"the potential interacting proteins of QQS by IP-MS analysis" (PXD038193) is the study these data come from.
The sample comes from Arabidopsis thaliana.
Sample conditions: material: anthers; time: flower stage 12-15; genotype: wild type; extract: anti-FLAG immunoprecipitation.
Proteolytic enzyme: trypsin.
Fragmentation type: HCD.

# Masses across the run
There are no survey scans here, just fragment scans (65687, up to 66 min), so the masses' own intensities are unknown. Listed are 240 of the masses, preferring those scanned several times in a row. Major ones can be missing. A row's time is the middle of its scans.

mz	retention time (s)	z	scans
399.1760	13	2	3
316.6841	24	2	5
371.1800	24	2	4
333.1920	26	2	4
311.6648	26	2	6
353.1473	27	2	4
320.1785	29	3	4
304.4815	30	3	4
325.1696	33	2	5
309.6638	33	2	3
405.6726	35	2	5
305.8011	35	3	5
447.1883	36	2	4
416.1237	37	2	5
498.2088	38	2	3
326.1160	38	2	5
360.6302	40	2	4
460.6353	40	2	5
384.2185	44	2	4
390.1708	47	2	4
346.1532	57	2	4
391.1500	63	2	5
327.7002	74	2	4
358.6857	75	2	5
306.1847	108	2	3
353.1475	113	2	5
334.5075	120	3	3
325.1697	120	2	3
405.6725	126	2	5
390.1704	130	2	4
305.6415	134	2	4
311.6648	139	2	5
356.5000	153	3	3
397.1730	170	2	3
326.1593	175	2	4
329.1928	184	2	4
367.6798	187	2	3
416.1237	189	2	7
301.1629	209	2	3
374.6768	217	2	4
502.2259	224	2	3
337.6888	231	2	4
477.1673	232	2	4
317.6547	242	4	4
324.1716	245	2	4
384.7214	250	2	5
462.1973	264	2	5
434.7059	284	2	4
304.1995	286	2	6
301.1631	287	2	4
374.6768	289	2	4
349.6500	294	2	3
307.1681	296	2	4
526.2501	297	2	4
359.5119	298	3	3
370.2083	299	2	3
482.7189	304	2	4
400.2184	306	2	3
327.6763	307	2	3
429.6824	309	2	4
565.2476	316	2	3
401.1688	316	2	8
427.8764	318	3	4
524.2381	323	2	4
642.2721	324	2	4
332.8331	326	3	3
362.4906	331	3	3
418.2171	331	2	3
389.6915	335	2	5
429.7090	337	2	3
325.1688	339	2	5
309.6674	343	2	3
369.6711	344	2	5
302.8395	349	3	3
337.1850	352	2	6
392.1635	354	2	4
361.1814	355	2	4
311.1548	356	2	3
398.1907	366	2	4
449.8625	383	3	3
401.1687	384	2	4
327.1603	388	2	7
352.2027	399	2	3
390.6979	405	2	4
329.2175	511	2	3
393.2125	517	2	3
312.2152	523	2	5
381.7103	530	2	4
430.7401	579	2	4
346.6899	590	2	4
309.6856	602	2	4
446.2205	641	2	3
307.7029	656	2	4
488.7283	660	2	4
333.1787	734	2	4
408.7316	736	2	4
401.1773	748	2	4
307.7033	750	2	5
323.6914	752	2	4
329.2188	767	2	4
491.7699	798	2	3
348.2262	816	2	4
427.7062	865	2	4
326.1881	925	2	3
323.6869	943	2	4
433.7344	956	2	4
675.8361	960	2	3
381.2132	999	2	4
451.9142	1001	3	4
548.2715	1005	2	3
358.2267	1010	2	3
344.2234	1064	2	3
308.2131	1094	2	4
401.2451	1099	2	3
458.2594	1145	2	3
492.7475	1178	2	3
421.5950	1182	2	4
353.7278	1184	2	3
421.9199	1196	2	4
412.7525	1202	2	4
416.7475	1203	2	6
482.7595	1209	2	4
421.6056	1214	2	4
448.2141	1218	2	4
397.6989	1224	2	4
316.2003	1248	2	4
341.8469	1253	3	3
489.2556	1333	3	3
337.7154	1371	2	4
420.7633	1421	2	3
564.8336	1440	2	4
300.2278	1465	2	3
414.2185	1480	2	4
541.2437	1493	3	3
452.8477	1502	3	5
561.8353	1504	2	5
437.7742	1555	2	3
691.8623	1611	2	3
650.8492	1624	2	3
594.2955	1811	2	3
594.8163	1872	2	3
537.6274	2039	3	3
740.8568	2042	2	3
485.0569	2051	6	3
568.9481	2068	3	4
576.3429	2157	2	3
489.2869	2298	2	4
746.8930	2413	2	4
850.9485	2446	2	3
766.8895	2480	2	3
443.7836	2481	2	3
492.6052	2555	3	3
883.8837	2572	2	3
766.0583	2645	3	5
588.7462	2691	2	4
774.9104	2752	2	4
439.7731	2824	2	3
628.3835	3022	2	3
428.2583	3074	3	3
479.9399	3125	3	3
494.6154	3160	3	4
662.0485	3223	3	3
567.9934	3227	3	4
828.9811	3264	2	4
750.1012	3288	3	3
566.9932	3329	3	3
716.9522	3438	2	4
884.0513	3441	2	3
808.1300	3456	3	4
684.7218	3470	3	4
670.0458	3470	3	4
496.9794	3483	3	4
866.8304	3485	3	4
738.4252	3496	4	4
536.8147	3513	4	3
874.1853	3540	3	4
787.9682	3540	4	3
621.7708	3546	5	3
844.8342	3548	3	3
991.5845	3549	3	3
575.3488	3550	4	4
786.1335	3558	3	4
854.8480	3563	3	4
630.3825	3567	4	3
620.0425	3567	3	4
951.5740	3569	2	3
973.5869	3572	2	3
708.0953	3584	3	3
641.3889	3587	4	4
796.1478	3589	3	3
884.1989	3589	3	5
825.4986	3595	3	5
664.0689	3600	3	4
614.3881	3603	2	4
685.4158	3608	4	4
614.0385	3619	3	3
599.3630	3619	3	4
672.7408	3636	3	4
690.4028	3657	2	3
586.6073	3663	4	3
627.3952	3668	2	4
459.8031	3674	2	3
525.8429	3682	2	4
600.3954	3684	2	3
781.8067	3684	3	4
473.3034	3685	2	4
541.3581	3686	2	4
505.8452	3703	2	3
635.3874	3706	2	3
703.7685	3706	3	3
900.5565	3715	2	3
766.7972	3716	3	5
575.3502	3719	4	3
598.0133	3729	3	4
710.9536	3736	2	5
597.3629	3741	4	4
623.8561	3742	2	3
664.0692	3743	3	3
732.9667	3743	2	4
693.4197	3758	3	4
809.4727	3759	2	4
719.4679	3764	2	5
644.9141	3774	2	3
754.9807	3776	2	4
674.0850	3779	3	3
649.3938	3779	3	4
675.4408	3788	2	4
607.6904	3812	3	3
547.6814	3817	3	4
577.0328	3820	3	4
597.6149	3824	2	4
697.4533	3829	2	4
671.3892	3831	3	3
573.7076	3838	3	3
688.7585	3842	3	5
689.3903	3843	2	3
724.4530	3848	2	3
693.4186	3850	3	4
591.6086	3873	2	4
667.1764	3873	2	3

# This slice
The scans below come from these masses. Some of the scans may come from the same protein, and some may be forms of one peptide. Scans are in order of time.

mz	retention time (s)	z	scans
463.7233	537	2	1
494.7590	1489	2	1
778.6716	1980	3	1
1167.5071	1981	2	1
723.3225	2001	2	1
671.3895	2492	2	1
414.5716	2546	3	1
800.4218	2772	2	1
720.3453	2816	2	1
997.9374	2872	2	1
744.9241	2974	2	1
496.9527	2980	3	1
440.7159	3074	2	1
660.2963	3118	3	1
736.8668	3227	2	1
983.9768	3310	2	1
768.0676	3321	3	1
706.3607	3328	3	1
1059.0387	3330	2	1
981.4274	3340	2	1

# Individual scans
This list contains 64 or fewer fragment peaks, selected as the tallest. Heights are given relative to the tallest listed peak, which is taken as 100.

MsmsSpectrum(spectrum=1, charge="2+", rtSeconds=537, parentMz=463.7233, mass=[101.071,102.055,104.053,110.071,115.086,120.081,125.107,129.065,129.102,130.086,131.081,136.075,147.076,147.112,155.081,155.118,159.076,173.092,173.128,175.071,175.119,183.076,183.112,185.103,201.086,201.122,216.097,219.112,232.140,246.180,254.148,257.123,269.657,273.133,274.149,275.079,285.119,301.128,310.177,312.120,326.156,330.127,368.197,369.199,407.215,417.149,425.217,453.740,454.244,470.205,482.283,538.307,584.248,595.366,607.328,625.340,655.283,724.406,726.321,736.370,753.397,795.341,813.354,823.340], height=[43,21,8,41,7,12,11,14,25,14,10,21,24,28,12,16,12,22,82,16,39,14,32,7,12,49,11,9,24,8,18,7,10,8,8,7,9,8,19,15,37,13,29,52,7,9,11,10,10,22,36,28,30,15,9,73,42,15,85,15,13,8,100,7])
Leading candidate: LSAANC(+57.02)YK
Chance of being right: 0.99
Runners-up: none found
Protein: Adenosine kinase 1 (ADK1, Q9SF85) (or a close relative)
Annotated peaks:
| m/z | ion |
|---|---|
| 129.102 | y1-H2O |
| 130.086 | y1-NH3 |
| 136.075 | immonium Y |
| 147.112 | y1 |
| 173.128 | a2 |
| 183.112 | b2-H2O |
| 201.122 | b2 |
| 254.148 | b3-H2O |
| 257.123 | AAN internal |
| 310.177 | y2 |
| 470.205 | y3 |
| 584.248 | y4 |
| 655.283 | y5 |
| 726.321 | y6 |
| 795.341 | y7-H2O |
| 813.354 | y7 |

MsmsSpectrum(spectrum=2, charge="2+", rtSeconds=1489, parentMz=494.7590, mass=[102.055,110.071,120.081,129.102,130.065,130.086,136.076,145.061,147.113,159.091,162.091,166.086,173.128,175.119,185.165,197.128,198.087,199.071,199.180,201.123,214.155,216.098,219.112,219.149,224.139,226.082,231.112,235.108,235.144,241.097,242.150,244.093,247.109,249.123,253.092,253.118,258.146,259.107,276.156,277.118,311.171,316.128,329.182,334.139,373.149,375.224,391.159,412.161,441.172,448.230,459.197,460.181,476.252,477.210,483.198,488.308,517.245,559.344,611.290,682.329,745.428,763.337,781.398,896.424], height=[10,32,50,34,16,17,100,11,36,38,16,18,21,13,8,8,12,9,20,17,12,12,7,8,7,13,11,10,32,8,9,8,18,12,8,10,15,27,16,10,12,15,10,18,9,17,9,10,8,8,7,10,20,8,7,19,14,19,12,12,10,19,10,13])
Leading candidate: ENWALVEK
Chance of being right: 0.99
Runners-up: none found
Protein: Adenosine kinase 1 (ADK1, Q9SF85) (or a close relative)
Annotated peaks:
| m/z | ion |
|---|---|
| 102.055 | a1 |
| 129.102 | y1-H2O |
| 130.086 | y1-NH3 |
| 147.113 | y1 |
| 159.091 | immonium W |
| 216.098 | a2 |
| 226.082 | b2-H2O |
| 244.093 | b2 |
| 258.146 | y2-H2O |
| 276.156 | y2 |
| 375.224 | y3 |
| 412.161 | b3-H2O |
| 483.198 | b4-H2O |
| 488.308 | y4 |
| 559.344 | y5 |
| 745.428 | y6 |

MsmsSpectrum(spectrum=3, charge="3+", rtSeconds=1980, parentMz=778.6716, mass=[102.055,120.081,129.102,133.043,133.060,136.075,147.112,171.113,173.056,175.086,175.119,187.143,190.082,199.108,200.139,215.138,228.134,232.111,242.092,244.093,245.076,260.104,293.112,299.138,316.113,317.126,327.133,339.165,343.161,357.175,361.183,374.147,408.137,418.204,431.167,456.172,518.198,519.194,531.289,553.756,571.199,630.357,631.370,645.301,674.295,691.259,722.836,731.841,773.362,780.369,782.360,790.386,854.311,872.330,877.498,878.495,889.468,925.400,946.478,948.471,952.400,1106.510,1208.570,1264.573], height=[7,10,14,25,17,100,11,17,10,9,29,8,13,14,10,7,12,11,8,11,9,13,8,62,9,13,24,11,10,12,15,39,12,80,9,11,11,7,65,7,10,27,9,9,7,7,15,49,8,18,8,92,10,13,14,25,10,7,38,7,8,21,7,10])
Leading candidate: YYEDEATPTGTC(+57.02)GVC(+57.02)VLGGER
Chance of being right: 0.99
Runners-up: none found
Protein: Adenosine kinase 1 (ADK1, Q9SF85)
Annotated peaks:
| m/z | ion |
|---|---|
| 102.055 | immonium E |
| 133.043 | immonium C(cam) |
| 136.075 | immonium Y |
| 171.113 | LG internal |
| 175.119 | y1 |
| 199.108 | TP internal |
| 228.134 | LGG internal |
| 232.111 | VC(+57.02)-CO internal |
| 244.093 | GGE internal |
| 245.076 | ED internal |
| 260.104 | VC(+57.02) internal |
| 293.112 | YE internal |
| 299.138 | a2 |
| 316.113 | DEA internal |
| 317.126 | C(+57.02)GV internal |
| 327.133 | b2 |
| 357.175 | TPTG internal |
| 361.183 | y3 |
| 408.137 | YED internal |
| 418.204 | y4 |
| 456.172 | b3 |
| 531.289 | y5 |
| 553.756 | y10 2+ |
| 571.199 | b4 |
| 630.357 | y6 |
| 722.836 | y14-H2O 2+ |
| 731.841 | y14 2+ |
| 773.362 | y7-NH3 |
| 782.360 | y15 2+ |
| 790.386 | y7 |
| 854.311 | b7-H2O |
| 872.330 | b7 |
| 946.478 | y9 |
| 1106.510 | y10 |
| 1264.573 | y12 |

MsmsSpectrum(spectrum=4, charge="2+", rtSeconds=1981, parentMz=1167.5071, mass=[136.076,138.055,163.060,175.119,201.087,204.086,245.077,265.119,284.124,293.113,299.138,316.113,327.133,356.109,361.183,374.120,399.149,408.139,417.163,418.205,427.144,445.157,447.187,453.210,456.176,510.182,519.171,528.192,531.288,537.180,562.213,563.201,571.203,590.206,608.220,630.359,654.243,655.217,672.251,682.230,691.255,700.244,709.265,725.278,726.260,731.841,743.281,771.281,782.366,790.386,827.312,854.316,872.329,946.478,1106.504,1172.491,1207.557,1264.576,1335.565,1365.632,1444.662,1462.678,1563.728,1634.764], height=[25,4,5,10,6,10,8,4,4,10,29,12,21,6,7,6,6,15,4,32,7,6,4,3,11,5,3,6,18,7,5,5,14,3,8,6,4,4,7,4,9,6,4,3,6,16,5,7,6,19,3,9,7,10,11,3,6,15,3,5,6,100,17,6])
The same neutral mass as scan 3, at another charge and at about the same time. Shared peaks include that scan's y5, y6, y7, y9, y10, y12, y14 2+ and y15 2+.
Leading candidate: YYEDEATPTGTC(+57.02)GVC(+57.02)VLGGER
Chance of being right: 0.99
Runners-up: none found
Protein: Adenosine kinase 1 (ADK1, Q9SF85)
Annotated peaks:
| m/z | ion |
|---|---|
| 136.076 | immonium Y |
| 175.119 | y1 |
| 201.087 | EA internal |
| 245.077 | ED internal |
| 265.119 | YE-CO internal |
| 293.113 | YE internal |
| 299.138 | a2 |
| 316.113 | DEA internal |
| 327.133 | b2 |
| 356.109 | EDE-H2O internal |
| 361.183 | y3 |
| 374.120 | EDE internal |
| 408.139 | YED internal |
| 417.163 | DEAT internal |
| 418.205 | y4 |
| 445.157 | EDEA internal |
| 456.176 | b3 |
| 531.288 | y5 |
| 537.180 | YEDE internal |
| 571.203 | b4 |
| 630.359 | y6 |
| 672.251 | a5 |
| 682.230 | b5-H2O |
| 700.244 | b5 |
| 731.841 | y14 2+ |
| 771.281 | b6 |
| 782.366 | y15 2+ |
| 790.386 | y7 |
| 854.316 | b7-H2O |
| 872.329 | b7 |
| 946.478 | y9 |
| 1106.504 | y10 |
| 1207.557 | y11 |
| 1264.576 | y12 |
| 1365.632 | y13 |
| 1444.662 | y14-H2O |
| 1462.678 | y14 |
| 1563.728 | y15 |
| 1634.764 | y16 |

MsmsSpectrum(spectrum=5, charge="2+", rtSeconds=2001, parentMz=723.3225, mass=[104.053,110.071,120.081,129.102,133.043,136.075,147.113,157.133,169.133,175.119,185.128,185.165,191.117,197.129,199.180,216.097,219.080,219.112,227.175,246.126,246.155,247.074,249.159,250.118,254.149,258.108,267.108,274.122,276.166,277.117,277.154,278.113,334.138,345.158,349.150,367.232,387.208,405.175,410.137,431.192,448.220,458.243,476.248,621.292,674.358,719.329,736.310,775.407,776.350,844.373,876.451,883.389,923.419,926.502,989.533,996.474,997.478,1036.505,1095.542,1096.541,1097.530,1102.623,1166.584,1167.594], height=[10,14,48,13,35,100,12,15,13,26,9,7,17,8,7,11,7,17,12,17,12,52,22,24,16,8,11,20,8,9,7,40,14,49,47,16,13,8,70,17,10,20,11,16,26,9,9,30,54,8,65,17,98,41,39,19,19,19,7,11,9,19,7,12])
Leading candidate: MDYIFGNETEAR
Chance of being right: 0.99
Runners-up: none found
Protein: Adenosine kinase 1 (ADK1, Q9SF85)
Annotated peaks:
| m/z | ion |
|---|---|
| 104.053 | immonium M |
| 120.081 | immonium F |
| 136.075 | immonium Y |
| 175.119 | y1 |
| 219.080 | a2 |
| 246.155 | y2 |
| 247.074 | b2 |
| 410.137 | b3 |
| 476.248 | y4 |
| 719.329 | y6 |
| 776.350 | y7 |
| 923.419 | y8 |
| 1036.505 | y9 |

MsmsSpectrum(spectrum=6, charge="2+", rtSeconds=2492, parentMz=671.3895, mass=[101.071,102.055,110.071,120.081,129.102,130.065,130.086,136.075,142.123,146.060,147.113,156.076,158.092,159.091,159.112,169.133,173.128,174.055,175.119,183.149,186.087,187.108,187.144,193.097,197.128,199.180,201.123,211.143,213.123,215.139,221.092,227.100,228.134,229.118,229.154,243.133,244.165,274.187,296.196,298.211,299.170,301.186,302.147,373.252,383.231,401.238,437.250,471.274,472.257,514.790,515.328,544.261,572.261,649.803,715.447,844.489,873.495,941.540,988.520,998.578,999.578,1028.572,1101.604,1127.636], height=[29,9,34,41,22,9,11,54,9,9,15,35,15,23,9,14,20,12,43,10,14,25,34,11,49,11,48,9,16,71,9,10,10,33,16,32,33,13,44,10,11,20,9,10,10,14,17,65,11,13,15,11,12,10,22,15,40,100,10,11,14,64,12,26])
Leading candidate: LTVSPESIQLVR
Chance of being right: 0.99
Runners-up: none found
Protein: Adenosine kinase 1 (ADK1, Q9SF85)
Annotated peaks:
| m/z | ion |
|---|---|
| 101.071 | immonium Q |
| 102.055 | immonium E |
| 158.092 | y1-NH3 |
| 159.112 | VS-CO internal |
| 173.128 | TV-CO internal |
| 175.119 | y1 |
| 187.108 | VS internal |
| 187.144 | a2 |
| 197.128 | b2-H2O |
| 201.123 | TV internal |
| 215.139 | b2 |
| 227.100 | PE internal |
| 274.187 | y2 |
| 296.196 | b3-H2O |
| 383.231 | b4-H2O |
| 401.238 | b4 |
| 471.274 | y8 2+ |
| 514.790 | y9 2+ |
| 515.328 | y4 |
| 715.447 | y6 |
| 844.489 | y7 |
| 941.540 | y8 |
| 1028.572 | y9 |
| 1127.636 | y10 |

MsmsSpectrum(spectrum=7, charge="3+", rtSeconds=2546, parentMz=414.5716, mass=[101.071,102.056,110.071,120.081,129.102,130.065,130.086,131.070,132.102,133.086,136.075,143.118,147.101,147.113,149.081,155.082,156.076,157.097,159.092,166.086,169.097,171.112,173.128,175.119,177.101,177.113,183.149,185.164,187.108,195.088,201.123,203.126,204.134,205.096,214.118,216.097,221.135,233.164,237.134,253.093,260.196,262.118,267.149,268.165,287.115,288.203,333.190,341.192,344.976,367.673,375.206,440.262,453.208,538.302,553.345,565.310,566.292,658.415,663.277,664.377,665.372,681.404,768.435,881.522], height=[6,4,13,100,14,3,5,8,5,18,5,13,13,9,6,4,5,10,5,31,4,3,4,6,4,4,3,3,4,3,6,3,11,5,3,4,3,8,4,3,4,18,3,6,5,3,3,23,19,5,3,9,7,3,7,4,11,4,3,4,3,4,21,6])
Leading candidate: VGGFLSQLVHGK
Chance of being right: 0.99
Runners-up: none found
Protein: Adenosine kinase 1 (ADK1, Q9SF85)
Annotated peaks:
| m/z | ion |
|---|---|
| 101.071 | immonium Q |
| 110.071 | immonium H |
| 120.081 | immonium F |
| 129.102 | a2 |
| 130.086 | y1-NH3 |
| 147.113 | y1 |
| 157.097 | b2 |
| 173.128 | LS-CO internal |
| 177.101 | GF-CO internal |
| 187.108 | y2-NH3 |
| 195.088 | HG internal |
| 201.123 | LS internal |
| 204.134 | y2 |
| 205.096 | GF internal |
| 214.118 | b3 |
| 216.097 | SQ internal |
| 237.134 | VH internal |
| 262.118 | GGF internal |
| 341.192 | y3 |
| 440.262 | y4 |
| 553.345 | y5 |
| 664.377 | y6-NH3 |
| 681.404 | y6 |
| 768.435 | y7 |
| 881.522 | y8 |

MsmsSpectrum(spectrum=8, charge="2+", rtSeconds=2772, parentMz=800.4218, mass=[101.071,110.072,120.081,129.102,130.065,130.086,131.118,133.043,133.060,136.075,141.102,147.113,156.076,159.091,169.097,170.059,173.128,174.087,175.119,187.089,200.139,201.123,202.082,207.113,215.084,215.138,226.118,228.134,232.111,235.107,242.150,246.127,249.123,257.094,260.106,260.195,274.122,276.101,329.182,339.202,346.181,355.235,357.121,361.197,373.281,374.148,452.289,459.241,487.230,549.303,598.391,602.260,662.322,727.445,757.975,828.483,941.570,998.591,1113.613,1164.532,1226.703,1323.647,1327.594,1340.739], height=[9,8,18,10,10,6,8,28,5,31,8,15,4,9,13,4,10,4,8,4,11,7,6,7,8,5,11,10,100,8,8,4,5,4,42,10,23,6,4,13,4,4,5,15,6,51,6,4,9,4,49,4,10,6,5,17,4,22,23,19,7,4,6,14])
Leading candidate: C(+57.02)VNLDGLTEPQILK
Chance of being right: 0.99
Runners-up: none found
Protein: NADH dehydrogenase [ubiquinone] 1 alpha subcomplex subunit 2 (At5g47890, Q9FIJ2)
Annotated peaks:
| m/z | ion |
|---|---|
| 101.071 | immonium Q |
| 129.102 | y1-H2O |
| 130.086 | y1-NH3 |
| 133.043 | a1 |
| 147.113 | y1 |
| 200.139 | NL-CO internal |
| 215.138 | LT internal |
| 226.118 | PQ internal |
| 228.134 | NL internal |
| 232.111 | a2 |
| 242.150 | QI internal |
| 260.106 | b2 |
| 260.195 | y2 |
| 339.202 | PQI internal |
| 355.235 | QIL internal |
| 357.121 | b3-NH3 |
| 373.281 | y3 |
| 374.148 | b3 |
| 452.289 | PQIL internal |
| 459.241 | a4 |
| 487.230 | b4 |
| 598.391 | y5 |
| 602.260 | b5 |
| 828.483 | y7 |
| 941.570 | y8 |
| 998.591 | y9 |
| 1113.613 | y10 |
| 1226.703 | y11 |
| 1340.739 | y12 |

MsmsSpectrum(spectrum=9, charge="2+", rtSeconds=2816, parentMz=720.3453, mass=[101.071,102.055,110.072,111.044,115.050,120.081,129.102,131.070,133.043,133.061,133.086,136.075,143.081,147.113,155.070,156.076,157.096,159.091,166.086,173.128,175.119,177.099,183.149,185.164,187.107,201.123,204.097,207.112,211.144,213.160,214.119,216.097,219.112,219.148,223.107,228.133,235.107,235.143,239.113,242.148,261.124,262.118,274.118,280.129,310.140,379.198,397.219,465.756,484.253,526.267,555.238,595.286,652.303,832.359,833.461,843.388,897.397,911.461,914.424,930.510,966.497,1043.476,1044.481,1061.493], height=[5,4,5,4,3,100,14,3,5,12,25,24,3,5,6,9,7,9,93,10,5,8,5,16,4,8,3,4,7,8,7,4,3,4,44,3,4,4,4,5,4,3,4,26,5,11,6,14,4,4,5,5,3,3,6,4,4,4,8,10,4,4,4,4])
Leading candidate: LVDTNGAGDAFVGGF
Chance of being right: 0.99
Runners-up: none found
Protein: Adenosine kinase 1 (ADK1, Q9SF85) (or a close relative)
Annotated peaks:
| m/z | ion |
|---|---|
| 115.050 | GG internal |
| 120.081 | immonium F |
| 129.102 | VG-CO internal |
| 157.096 | VG internal |
| 166.086 | y1 |
| 185.164 | a2 |
| 213.160 | b2 |
| 214.119 | VGG internal |
| 216.097 | TN internal |
| 219.112 | AF internal |
| 223.107 | y2 |
| 262.118 | y3-H2O |
| 280.129 | y3 |
| 379.198 | y4 |
| 526.267 | y5 |
| 843.388 | b9 |
| 914.424 | b10 |
| 1043.476 | b11-H2O |
| 1044.481 | b11-H2O isotope |
| 1061.493 | b11 |

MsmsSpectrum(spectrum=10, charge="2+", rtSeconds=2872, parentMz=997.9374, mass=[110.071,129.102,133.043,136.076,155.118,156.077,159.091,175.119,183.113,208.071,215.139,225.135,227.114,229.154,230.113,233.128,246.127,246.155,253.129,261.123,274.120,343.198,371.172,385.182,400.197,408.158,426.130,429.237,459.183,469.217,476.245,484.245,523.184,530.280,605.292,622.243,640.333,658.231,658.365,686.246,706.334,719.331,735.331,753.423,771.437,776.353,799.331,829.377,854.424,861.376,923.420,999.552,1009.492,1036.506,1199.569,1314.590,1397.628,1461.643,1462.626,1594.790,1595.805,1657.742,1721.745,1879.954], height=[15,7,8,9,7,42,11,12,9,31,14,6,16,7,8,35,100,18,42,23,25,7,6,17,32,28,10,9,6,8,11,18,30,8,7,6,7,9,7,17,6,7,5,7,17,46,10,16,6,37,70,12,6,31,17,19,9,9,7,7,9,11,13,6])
Against scan 5, this peptide measures about 549.23 Da heavier. The peaks in common include scan 5's y1, y2, y4, y6, y7, y8 and y9.
Leading candidate: C(+57.02)LPYM(+15.99)DYIFGNETEAR
Chance of being right: 0.99
Runners-up: none found
Protein: Adenosine kinase 1 (ADK1, Q9SF85)
Annotated peaks:
| m/z | ion |
|---|---|
| 133.043 | a1 |
| 136.076 | immonium Y |
| 175.119 | y1 |
| 233.128 | PY-CO internal |
| 246.127 | a2 |
| 246.155 | y2 |
| 261.123 | PY internal |
| 274.120 | b2 |
| 371.172 | b3 |
| 408.158 | PYM(+15.99) internal |
| 426.130 | YM(+15.99)D internal |
| 476.245 | y4 |
| 523.184 | PYM(+15.99)D internal |
| 605.292 | y5 |
| 686.246 | PYM(+15.99)DY internal |
| 719.331 | y6 |
| 776.353 | y7 |
| 799.331 | PYM(+15.99)DYI internal |
| 829.377 | y14-CH4SO 2+ |
| 861.376 | y14 2+ |
| 923.420 | y8 |
| 1036.506 | y9 |
| 1199.569 | y10 |
| 1314.590 | y11 |
| 1397.628 | y12-CH4SO |
| 1461.643 | y12 |
| 1657.742 | y14-CH4SO |
| 1721.745 | y14 |

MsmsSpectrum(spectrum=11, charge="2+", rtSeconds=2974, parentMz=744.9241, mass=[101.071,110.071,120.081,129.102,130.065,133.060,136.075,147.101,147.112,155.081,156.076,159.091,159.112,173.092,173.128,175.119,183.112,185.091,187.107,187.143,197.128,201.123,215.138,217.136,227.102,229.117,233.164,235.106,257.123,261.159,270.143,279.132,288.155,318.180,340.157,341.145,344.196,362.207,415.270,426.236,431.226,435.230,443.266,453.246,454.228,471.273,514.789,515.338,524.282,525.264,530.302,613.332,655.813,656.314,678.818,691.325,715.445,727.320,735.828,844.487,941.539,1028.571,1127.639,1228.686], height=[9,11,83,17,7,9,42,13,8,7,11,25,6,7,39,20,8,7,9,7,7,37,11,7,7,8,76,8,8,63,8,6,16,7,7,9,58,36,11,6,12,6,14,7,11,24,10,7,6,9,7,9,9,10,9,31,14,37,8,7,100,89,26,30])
Compared with scan 6, this peptide measures about 147.07 Da heavier. Recurring here: that scan's y1, y6, y7, y8, y8 2+, y9, y9 2+ and y10. Moved by the same mass: that scan's b2 to 362.207 (b3 here).
Leading candidate: FLTVSPESIQLVR
Chance of being right: 0.99
Runners-up: none found
Protein: Adenosine kinase 1 (ADK1, Q9SF85)
Annotated peaks:
| m/z | ion |
|---|---|
| 101.071 | immonium Q |
| 120.081 | immonium F |
| 159.112 | VS-CO internal |
| 173.128 | TV-CO internal |
| 175.119 | y1 |
| 183.112 | TV-H2O internal |
| 185.091 | SP internal |
| 187.107 | VS internal |
| 187.143 | LT-CO internal |
| 197.128 | LT-H2O internal |
| 201.123 | TV internal |
| 215.138 | LT internal |
| 227.102 | PE internal |
| 233.164 | a2 |
| 261.159 | b2 |
| 270.143 | TVS-H2O internal |
| 288.155 | TVS internal |
| 344.196 | b3-H2O |
| 362.207 | b3 |
| 443.266 | b4-H2O |
| 471.273 | y8 2+ |
| 514.789 | y9 2+ |
| 715.445 | y6 |
| 844.487 | y7 |
| 941.539 | y8 |
| 1028.571 | y9 |
| 1127.639 | y10 |
| 1228.686 | y11 |

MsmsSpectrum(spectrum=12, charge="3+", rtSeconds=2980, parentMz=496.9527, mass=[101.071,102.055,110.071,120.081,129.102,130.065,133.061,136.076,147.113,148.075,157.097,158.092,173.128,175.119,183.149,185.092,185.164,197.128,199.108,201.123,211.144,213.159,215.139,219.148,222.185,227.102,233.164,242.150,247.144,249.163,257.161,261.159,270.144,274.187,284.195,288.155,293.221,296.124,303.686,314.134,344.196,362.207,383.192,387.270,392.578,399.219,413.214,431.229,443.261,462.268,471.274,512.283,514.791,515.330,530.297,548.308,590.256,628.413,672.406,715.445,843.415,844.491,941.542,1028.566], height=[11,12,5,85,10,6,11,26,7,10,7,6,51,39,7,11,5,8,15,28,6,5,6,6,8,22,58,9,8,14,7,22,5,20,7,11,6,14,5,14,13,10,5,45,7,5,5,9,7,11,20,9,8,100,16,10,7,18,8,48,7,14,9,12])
The same neutral mass as scan 11, in a different charge state and at about the same time. Recurring here: that scan's b3, y1, y6, y7, y8, y8 2+, y9 and y9 2+.
Leading candidate: FLTVSPESIQLVR
Chance of being right: 0.99
Runners-up: none found
Protein: Adenosine kinase 1 (ADK1, Q9SF85)
Annotated peaks:
| m/z | ion |
|---|---|
| 101.071 | immonium Q |
| 102.055 | immonium E |
| 120.081 | immonium F |
| 157.097 | SP-CO internal |
| 158.092 | y1-NH3 |
| 173.128 | TV-CO internal |
| 175.119 | y1 |
| 185.092 | SP internal |
| 185.164 | LV-CO internal |
| 197.128 | LT-H2O internal |
| 199.108 | PE-CO internal |
| 201.123 | TV internal |
| 213.159 | LV internal |
| 215.139 | LT internal |
| 227.102 | PE internal |
| 233.164 | a2 |
| 242.150 | IQ internal |
| 257.161 | y2-NH3 |
| 261.159 | b2 |
| 270.144 | TVS-H2O internal |
| 274.187 | y2 |
| 288.155 | TVS internal |
| 296.124 | SPE-H2O internal |
| 314.134 | SPE internal |
| 344.196 | b3-H2O |
| 362.207 | b3 |
| 387.270 | y3 |
| 443.261 | b4-H2O |
| 462.268 | y8-H2O 2+ |
| 471.274 | y8 2+ |
| 514.791 | y9 2+ |
| 515.330 | y4 |
| 530.297 | b5-H2O |
| 548.308 | b5 |
| 628.413 | y5 |
| 715.445 | y6 |
| 844.491 | y7 |
| 941.542 | y8 |
| 1028.566 | y9 |

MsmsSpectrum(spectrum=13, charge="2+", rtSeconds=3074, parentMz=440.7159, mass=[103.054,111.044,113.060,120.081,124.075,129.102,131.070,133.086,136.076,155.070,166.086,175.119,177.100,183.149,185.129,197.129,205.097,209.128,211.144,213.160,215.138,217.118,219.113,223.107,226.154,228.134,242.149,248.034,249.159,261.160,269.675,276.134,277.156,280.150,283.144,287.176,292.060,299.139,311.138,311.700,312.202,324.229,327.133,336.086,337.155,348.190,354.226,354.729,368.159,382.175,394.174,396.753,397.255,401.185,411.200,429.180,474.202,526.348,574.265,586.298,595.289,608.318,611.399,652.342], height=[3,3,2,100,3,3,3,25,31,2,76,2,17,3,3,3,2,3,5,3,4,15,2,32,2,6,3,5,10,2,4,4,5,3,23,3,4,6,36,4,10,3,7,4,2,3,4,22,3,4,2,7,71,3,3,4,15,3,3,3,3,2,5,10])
Leading candidate: FYYIAGF
Chance of being right: 0.75
Runners-up: none found
Protein: Adenosine kinase 1 (ADK1, Q9SF85) (or a close relative), if the peptide is right
Annotated peaks:
| m/z | ion |
|---|---|
| 120.081 | immonium F |
| 136.076 | immonium Y |
| 166.086 | y1 |
| 185.129 | IA internal |
| 205.097 | y2-H2O |
| 223.107 | y2 |
| 242.149 | IAG internal |
| 249.159 | YI-CO internal |
| 276.134 | y3-H2O |
| 277.156 | YI internal |
| 283.144 | a2 |
| 299.139 | YY-CO internal |
| 311.138 | b2 |
| 327.133 | YY internal |
| 348.190 | YIA internal |
| 474.202 | b3 |

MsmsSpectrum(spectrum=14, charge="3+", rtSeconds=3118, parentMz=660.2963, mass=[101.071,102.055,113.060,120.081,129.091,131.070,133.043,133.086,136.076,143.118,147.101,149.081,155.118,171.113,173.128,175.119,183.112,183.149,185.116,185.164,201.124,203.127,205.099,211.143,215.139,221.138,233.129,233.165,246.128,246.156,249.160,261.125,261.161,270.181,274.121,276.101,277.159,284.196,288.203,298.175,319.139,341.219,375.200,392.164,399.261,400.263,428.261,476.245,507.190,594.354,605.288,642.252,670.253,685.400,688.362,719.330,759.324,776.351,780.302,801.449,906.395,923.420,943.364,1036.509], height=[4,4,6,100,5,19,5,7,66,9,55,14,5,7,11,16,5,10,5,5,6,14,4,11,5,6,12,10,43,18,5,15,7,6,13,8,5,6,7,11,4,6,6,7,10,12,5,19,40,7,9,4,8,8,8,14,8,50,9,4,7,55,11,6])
Against scan 10, the neutral mass is about 15.99 Da lighter. Recurring here: that scan's y1, y2, y4, y5, y6, y7, y8 and y9.
Leading candidate: C(+57.02)LPYMDYIFGNETEAR
Chance of being right: 0.99
Runners-up: none found
Protein: Adenosine kinase 1 (ADK1, Q9SF85)
Annotated peaks:
| m/z | ion |
|---|---|
| 102.055 | immonium E |
| 120.081 | immonium F |
| 133.043 | a1 |
| 136.076 | immonium Y |
| 175.119 | y1 |
| 183.149 | LP-CO internal |
| 205.099 | FG internal |
| 211.143 | LP internal |
| 233.129 | PY-CO internal |
| 233.165 | IF-CO internal |
| 246.128 | a2 |
| 246.156 | y2 |
| 261.125 | PY internal |
| 261.161 | IF internal |
| 274.121 | b2 |
| 319.139 | FGN internal |
| 375.200 | y3 |
| 392.164 | PYM internal |
| 476.245 | y4 |
| 507.190 | PYMD internal |
| 605.288 | y5 |
| 670.253 | PYMDY internal |
| 719.330 | y6 |
| 759.324 | y7-NH3 |
| 776.351 | y7 |
| 780.302 | b6 |
| 906.395 | y8-NH3 |
| 923.420 | y8 |
| 943.364 | b7 |
| 1036.509 | y9 |

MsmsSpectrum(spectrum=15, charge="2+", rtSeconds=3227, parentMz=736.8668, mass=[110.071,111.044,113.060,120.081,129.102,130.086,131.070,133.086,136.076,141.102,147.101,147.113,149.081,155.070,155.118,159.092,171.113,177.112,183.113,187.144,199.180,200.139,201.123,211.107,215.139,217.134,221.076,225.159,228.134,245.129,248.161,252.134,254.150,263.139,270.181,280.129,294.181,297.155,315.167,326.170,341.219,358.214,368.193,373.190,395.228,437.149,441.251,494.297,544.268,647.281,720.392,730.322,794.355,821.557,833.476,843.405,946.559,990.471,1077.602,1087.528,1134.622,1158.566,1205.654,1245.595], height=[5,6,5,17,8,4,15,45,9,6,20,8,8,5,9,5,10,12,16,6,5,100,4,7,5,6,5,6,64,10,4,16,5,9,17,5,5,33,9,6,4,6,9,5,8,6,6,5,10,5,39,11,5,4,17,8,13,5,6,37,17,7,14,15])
Leading candidate: NLSAPFIC(+57.02)EFFK
Chance of being right: 0.99
Runners-up: none found
Protein: Adenosine kinase 1 (ADK1, Q9SF85) (or a close relative)
Annotated peaks:
| m/z | ion |
|---|---|
| 120.081 | immonium F |
| 129.102 | y1-H2O |
| 130.086 | y1-NH3 |
| 147.113 | y1 |
| 183.113 | LS-H2O internal |
| 200.139 | a2 |
| 201.123 | LS internal |
| 211.107 | b2-NH3 |
| 217.134 | PF-CO internal |
| 228.134 | b2 |
| 245.129 | PF internal |
| 294.181 | y2 |
| 297.155 | b3-H2O |
| 315.167 | b3 |
| 358.214 | PFI internal |
| 368.193 | b4-H2O |
| 437.149 | C(+57.02)EF internal |
| 441.251 | y3 |
| 544.268 | y8 2+ |
| 647.281 | PFIC(+57.02)E internal |
| 730.322 | y5 |
| 794.355 | PFIC(+57.02)EF internal |
| 843.405 | y6 |
| 990.471 | y7 |
| 1087.528 | y8 |
| 1158.566 | y9 |
| 1245.595 | y10 |

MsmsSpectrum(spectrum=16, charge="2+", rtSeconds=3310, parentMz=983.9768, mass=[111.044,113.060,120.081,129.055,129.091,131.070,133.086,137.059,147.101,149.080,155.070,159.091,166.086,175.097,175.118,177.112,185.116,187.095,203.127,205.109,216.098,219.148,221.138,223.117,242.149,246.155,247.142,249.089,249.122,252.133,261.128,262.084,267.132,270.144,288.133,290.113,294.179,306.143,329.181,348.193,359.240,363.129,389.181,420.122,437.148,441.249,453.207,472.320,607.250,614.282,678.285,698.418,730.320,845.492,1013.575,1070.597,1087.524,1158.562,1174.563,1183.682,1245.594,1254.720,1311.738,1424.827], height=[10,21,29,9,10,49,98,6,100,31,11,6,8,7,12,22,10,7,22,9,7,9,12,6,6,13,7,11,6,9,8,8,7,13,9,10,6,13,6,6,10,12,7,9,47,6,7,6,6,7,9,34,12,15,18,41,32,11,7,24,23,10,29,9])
Relative to scan 15, the neutral mass is about 494.22 Da heavier. Recurring here: that scan's y2, y3, y5, y8, y9 and y10.
Leading candidate: VFTM(+15.99)NLSAPFIC(+57.02)EFFK
Chance of being right: 0.90
Runners-up: none found
Protein: Adenosine kinase 1 (ADK1, Q9SF85) (or a close relative)
Annotated peaks:
| m/z | ion |
|---|---|
| 120.081 | immonium F |
| 219.148 | a2 |
| 247.142 | b2 |
| 294.179 | y2 |
| 348.193 | b3 |
| 441.249 | y3 |
| 730.320 | y5 |
| 1087.524 | y8 |
| 1158.562 | y9 |
| 1245.594 | y10 |

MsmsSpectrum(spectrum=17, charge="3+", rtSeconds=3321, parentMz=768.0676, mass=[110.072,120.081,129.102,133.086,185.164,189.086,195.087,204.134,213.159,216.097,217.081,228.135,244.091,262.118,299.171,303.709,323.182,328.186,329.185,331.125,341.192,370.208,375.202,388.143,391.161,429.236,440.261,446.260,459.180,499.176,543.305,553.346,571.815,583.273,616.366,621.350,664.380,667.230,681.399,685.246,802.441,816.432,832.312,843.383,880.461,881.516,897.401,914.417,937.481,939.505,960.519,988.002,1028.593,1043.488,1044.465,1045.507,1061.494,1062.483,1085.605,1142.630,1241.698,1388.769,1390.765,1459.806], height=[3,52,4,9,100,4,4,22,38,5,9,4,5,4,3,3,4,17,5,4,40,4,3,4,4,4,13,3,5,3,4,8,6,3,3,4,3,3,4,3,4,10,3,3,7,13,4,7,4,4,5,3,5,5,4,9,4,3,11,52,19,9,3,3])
Compared with scan 9, the neutral mass is about 862.50 Da heavier. Shared peaks include that scan's b2, b9, b10 and b11. Shifted by that mass: scan 9's y1 to 1028.593 (y9 here), y2 to 1085.605 (y10 here), y3 to 1142.630 (y11 here), y4 to 1241.698 (y12 here), y5 to 1388.769 (y13 here).
Leading candidate: LVDTNGAGDAFVGGFLSQLVHGK
Chance of being right: 0.99
Runners-up: none found
Protein: Adenosine kinase 1 (ADK1, Q9SF85)
Annotated peaks:
| m/z | ion |
|---|---|
| 110.072 | immonium H |
| 120.081 | immonium F |
| 129.102 | y1-H2O |
| 185.164 | a2 |
| 189.086 | DT-CO internal |
| 195.087 | HG internal |
| 204.134 | y2 |
| 213.159 | b2 |
| 216.097 | TN internal |
| 217.081 | DT internal |
| 244.091 | AGD internal |
| 262.118 | GGF internal |
| 323.182 | y3-H2O |
| 328.186 | b3 |
| 331.125 | DTN internal |
| 341.192 | y3 |
| 375.202 | AFVG internal |
| 388.143 | DTNG internal |
| 391.161 | GDAF internal |
| 429.236 | b4 |
| 440.261 | y4 |
| 543.305 | y10 2+ |
| 553.346 | y5 |
| 571.815 | y11 2+ |
| 583.273 | b6-NH3 |
| 621.350 | y12 2+ |
| 664.380 | y6-NH3 |
| 681.399 | y6 |
| 816.432 | y16 2+ |
| 843.383 | b9 |
| 880.461 | y18 2+ |
| 881.516 | y8 |
| 897.401 | b10-NH3 |
| 914.417 | b10 |
| 937.481 | y19 2+ |
| 988.002 | y20 2+ |
| 1028.593 | y9 |
| 1043.488 | b11-H2O |
| 1044.465 | b11-NH3 |
| 1045.507 | y21 2+ |
| 1061.494 | b11 |
| 1085.605 | y10 |
| 1142.630 | y11 |
| 1241.698 | y12 |
| 1388.769 | y13 |
| 1459.806 | y14 |

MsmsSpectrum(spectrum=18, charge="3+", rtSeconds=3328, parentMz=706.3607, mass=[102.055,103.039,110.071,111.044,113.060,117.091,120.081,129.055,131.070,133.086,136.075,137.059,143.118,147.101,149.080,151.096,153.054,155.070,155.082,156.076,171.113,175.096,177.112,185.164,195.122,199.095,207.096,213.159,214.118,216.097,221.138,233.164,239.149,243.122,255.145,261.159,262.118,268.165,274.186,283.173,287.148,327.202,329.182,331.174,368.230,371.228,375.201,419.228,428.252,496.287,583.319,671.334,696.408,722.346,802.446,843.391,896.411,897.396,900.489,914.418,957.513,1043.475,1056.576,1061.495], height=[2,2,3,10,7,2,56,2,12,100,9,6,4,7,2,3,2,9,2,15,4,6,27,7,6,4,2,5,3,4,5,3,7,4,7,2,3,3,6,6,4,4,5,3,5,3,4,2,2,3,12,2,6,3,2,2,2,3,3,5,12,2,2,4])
Relative to scan 17, the neutral mass is about 185.12 Da lighter. Recurring here: that scan's b2, b10 and b11. Moved by the same mass: that scan's y3 to 156.076 (y1 here), y4 to 255.145 (y2 here), y5 to 368.230 (y3 here), y6 to 496.287 (y4 here), y8 to 696.408 (y6 here).
Leading candidate: LVDTNGAGDAFVGGFLSQLVH
Chance of being right: 0.99
Runners-up: none found
Protein: Adenosine kinase 1 (ADK1, Q9SF85)
Annotated peaks:
| m/z | ion |
|---|---|
| 110.071 | immonium H |
| 120.081 | immonium F |
| 156.076 | y1 |
| 185.164 | a2 |
| 213.159 | b2 |
| 214.118 | VGG internal |
| 255.145 | y2 |
| 262.118 | GGF internal |
| 329.182 | LSQ internal |
| 368.230 | y3 |
| 375.201 | AFVG internal |
| 428.252 | SQLV internal |
| 496.287 | y4 |
| 583.319 | y5 |
| 671.334 | b7 |
| 696.408 | y6 |
| 896.411 | b10-H2O |
| 897.396 | b10-NH3 |
| 900.489 | y8 |
| 914.418 | b10 |
| 957.513 | y9 |
| 1043.475 | b11-H2O |
| 1056.576 | y10 |
| 1061.495 | b11 |

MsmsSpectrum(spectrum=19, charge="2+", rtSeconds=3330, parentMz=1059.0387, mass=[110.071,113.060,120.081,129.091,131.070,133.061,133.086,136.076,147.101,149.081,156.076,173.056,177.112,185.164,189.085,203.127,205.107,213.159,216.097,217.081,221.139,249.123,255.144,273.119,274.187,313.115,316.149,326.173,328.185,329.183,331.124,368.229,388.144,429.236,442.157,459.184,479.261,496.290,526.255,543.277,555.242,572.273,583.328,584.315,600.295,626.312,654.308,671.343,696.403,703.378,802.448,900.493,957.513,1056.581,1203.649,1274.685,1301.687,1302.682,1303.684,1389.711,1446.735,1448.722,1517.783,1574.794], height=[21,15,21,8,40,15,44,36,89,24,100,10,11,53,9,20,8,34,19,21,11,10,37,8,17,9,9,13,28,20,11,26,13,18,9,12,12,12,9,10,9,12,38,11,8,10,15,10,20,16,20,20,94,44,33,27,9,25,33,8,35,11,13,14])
The same neutral mass as scan 18, at another charge and at about the same time. Shared peaks include that scan's y1, y2, y3, y4, y6, y8, y9 and y10.
Leading candidate: LVDTNGAGDAFVGGFLSQLVH
Chance of being right: 0.99
Runners-up: none found
Protein: Adenosine kinase 1 (ADK1, Q9SF85)
Annotated peaks:
| m/z | ion |
|---|---|
| 110.071 | immonium H |
| 120.081 | immonium F |
| 156.076 | y1 |
| 173.056 | GD internal |
| 185.164 | a2 |
| 189.085 | DT-CO internal |
| 213.159 | b2 |
| 216.097 | TN internal |
| 217.081 | DT internal |
| 255.144 | y2 |
| 273.119 | TNG internal |
| 313.115 | DTN-H2O internal |
| 316.149 | VDT internal |
| 328.185 | b3 |
| 329.183 | LSQ internal |
| 331.124 | DTN internal |
| 368.229 | y3 |
| 388.144 | DTNG internal |
| 429.236 | b4 |
| 479.261 | y4-NH3 |
| 496.290 | y4 |
| 526.255 | b5-NH3 |
| 543.277 | b5 |
| 600.295 | b6 |
| 654.308 | b7-NH3 |
| 696.403 | y6 |
| 900.493 | y8 |
| 957.513 | y9 |
| 1056.581 | y10 |
| 1203.649 | y11 |
| 1274.685 | y12 |
| 1389.711 | y13 |
| 1446.735 | y14 |
| 1517.783 | y15 |
| 1574.794 | y16 |

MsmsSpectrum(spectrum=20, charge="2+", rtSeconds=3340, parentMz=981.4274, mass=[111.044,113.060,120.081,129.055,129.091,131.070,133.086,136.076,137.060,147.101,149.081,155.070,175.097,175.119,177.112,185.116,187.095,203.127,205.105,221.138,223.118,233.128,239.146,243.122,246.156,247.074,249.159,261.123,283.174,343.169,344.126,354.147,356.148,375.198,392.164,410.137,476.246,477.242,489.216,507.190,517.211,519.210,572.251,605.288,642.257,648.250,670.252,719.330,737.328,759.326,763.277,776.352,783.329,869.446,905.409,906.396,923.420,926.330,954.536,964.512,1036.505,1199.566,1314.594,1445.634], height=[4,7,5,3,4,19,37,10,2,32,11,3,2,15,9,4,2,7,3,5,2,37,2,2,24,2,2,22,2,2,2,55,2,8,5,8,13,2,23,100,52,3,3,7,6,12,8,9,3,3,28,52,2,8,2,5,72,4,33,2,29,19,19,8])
Relative to scan 14, the neutral mass is about 17.03 Da lighter. Recurring here: scan 14's y2, y3, y4, y5, y6, y7, y8 and y9. Shifted by that mass: scan 14's b6 to 763.277.
Leading candidate: C(+39.99)LPYMDYIFGNETEAR
Chance of being right: 0.70
Runners-up: none found
Protein: Adenosine kinase 1 (ADK1, Q9SF85), if the peptide is right
Annotated peaks:
| m/z | ion |
|---|---|
| 120.081 | immonium F |
| 136.076 | immonium Y |
| 175.119 | y1 |
| 233.128 | PY-CO internal |
| 246.156 | y2 |
| 247.074 | MD internal |
| 261.123 | PY internal |
| 354.147 | b3 |
| 375.198 | y3 |
| 392.164 | PYM internal |
| 410.137 | YMD internal |
| 476.246 | y4 |
| 489.216 | a4 |
| 507.190 | PYMD internal |
| 517.211 | b4 |
| 605.288 | y5 |
| 648.250 | b5 |
| 670.252 | PYMDY internal |
| 719.330 | y6 |
| 759.326 | y7-NH3 |
| 763.277 | b6 |
| 776.352 | y7 |
| 905.409 | y8-H2O |
| 906.396 | y8-NH3 |
| 923.420 | y8 |
| 1036.505 | y9 |
| 1199.566 | y10 |
| 1314.594 | y11 |
| 1445.634 | y12 |

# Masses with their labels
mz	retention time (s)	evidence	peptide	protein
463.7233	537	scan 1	LSAANC(+57.02)YK	ADK1 (or a close relative)
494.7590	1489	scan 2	ENWALVEK	ADK1 (or a close relative)
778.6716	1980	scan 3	YYEDEATPTGTC(+57.02)GVC(+57.02)VLGGER	ADK1
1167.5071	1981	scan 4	YYEDEATPTGTC(+57.02)GVC(+57.02)VLGGER	ADK1
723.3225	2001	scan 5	MDYIFGNETEAR	ADK1
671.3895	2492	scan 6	LTVSPESIQLVR	ADK1
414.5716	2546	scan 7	VGGFLSQLVHGK	ADK1
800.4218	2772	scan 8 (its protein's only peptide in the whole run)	C(+57.02)VNLDGLTEPQILK	At5g47890 (rests on one peptide)
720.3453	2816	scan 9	LVDTNGAGDAFVGGF	ADK1 (or a close relative)
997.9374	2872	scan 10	C(+57.02)LPYM(+15.99)DYIFGNETEAR	ADK1
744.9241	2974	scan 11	FLTVSPESIQLVR	ADK1
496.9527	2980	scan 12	FLTVSPESIQLVR	ADK1
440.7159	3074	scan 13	FYYIAGF (uncertain)	ADK1 (or a close relative), if the peptide is right
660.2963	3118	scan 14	C(+57.02)LPYMDYIFGNETEAR	ADK1
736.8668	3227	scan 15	NLSAPFIC(+57.02)EFFK	ADK1 (or a close relative)
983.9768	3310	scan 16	VFTM(+15.99)NLSAPFIC(+57.02)EFFK	ADK1 (or a close relative)
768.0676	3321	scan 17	LVDTNGAGDAFVGGFLSQLVHGK	ADK1
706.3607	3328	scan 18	LVDTNGAGDAFVGGFLSQLVH	ADK1
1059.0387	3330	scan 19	LVDTNGAGDAFVGGFLSQLVH	ADK1
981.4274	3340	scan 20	C(+39.99)LPYMDYIFGNETEAR (uncertain)	ADK1, if the peptide is right

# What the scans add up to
- Scans 1, 2, 3, 4, 5, 6, 7, 9, 10, 11, 12, 14, 15, 16, 17, 18 and 19: 13 peptides of Adenosine kinase 1 (ADK1, Q9SF85). These scans cover residues 112-132, 138-145, 153-160, 170-182, 191-206, 212-227 and 291-313 of its 344 residues. 5 of the peptides could also come from a close relative. Scans 13 and 20 may belong here too.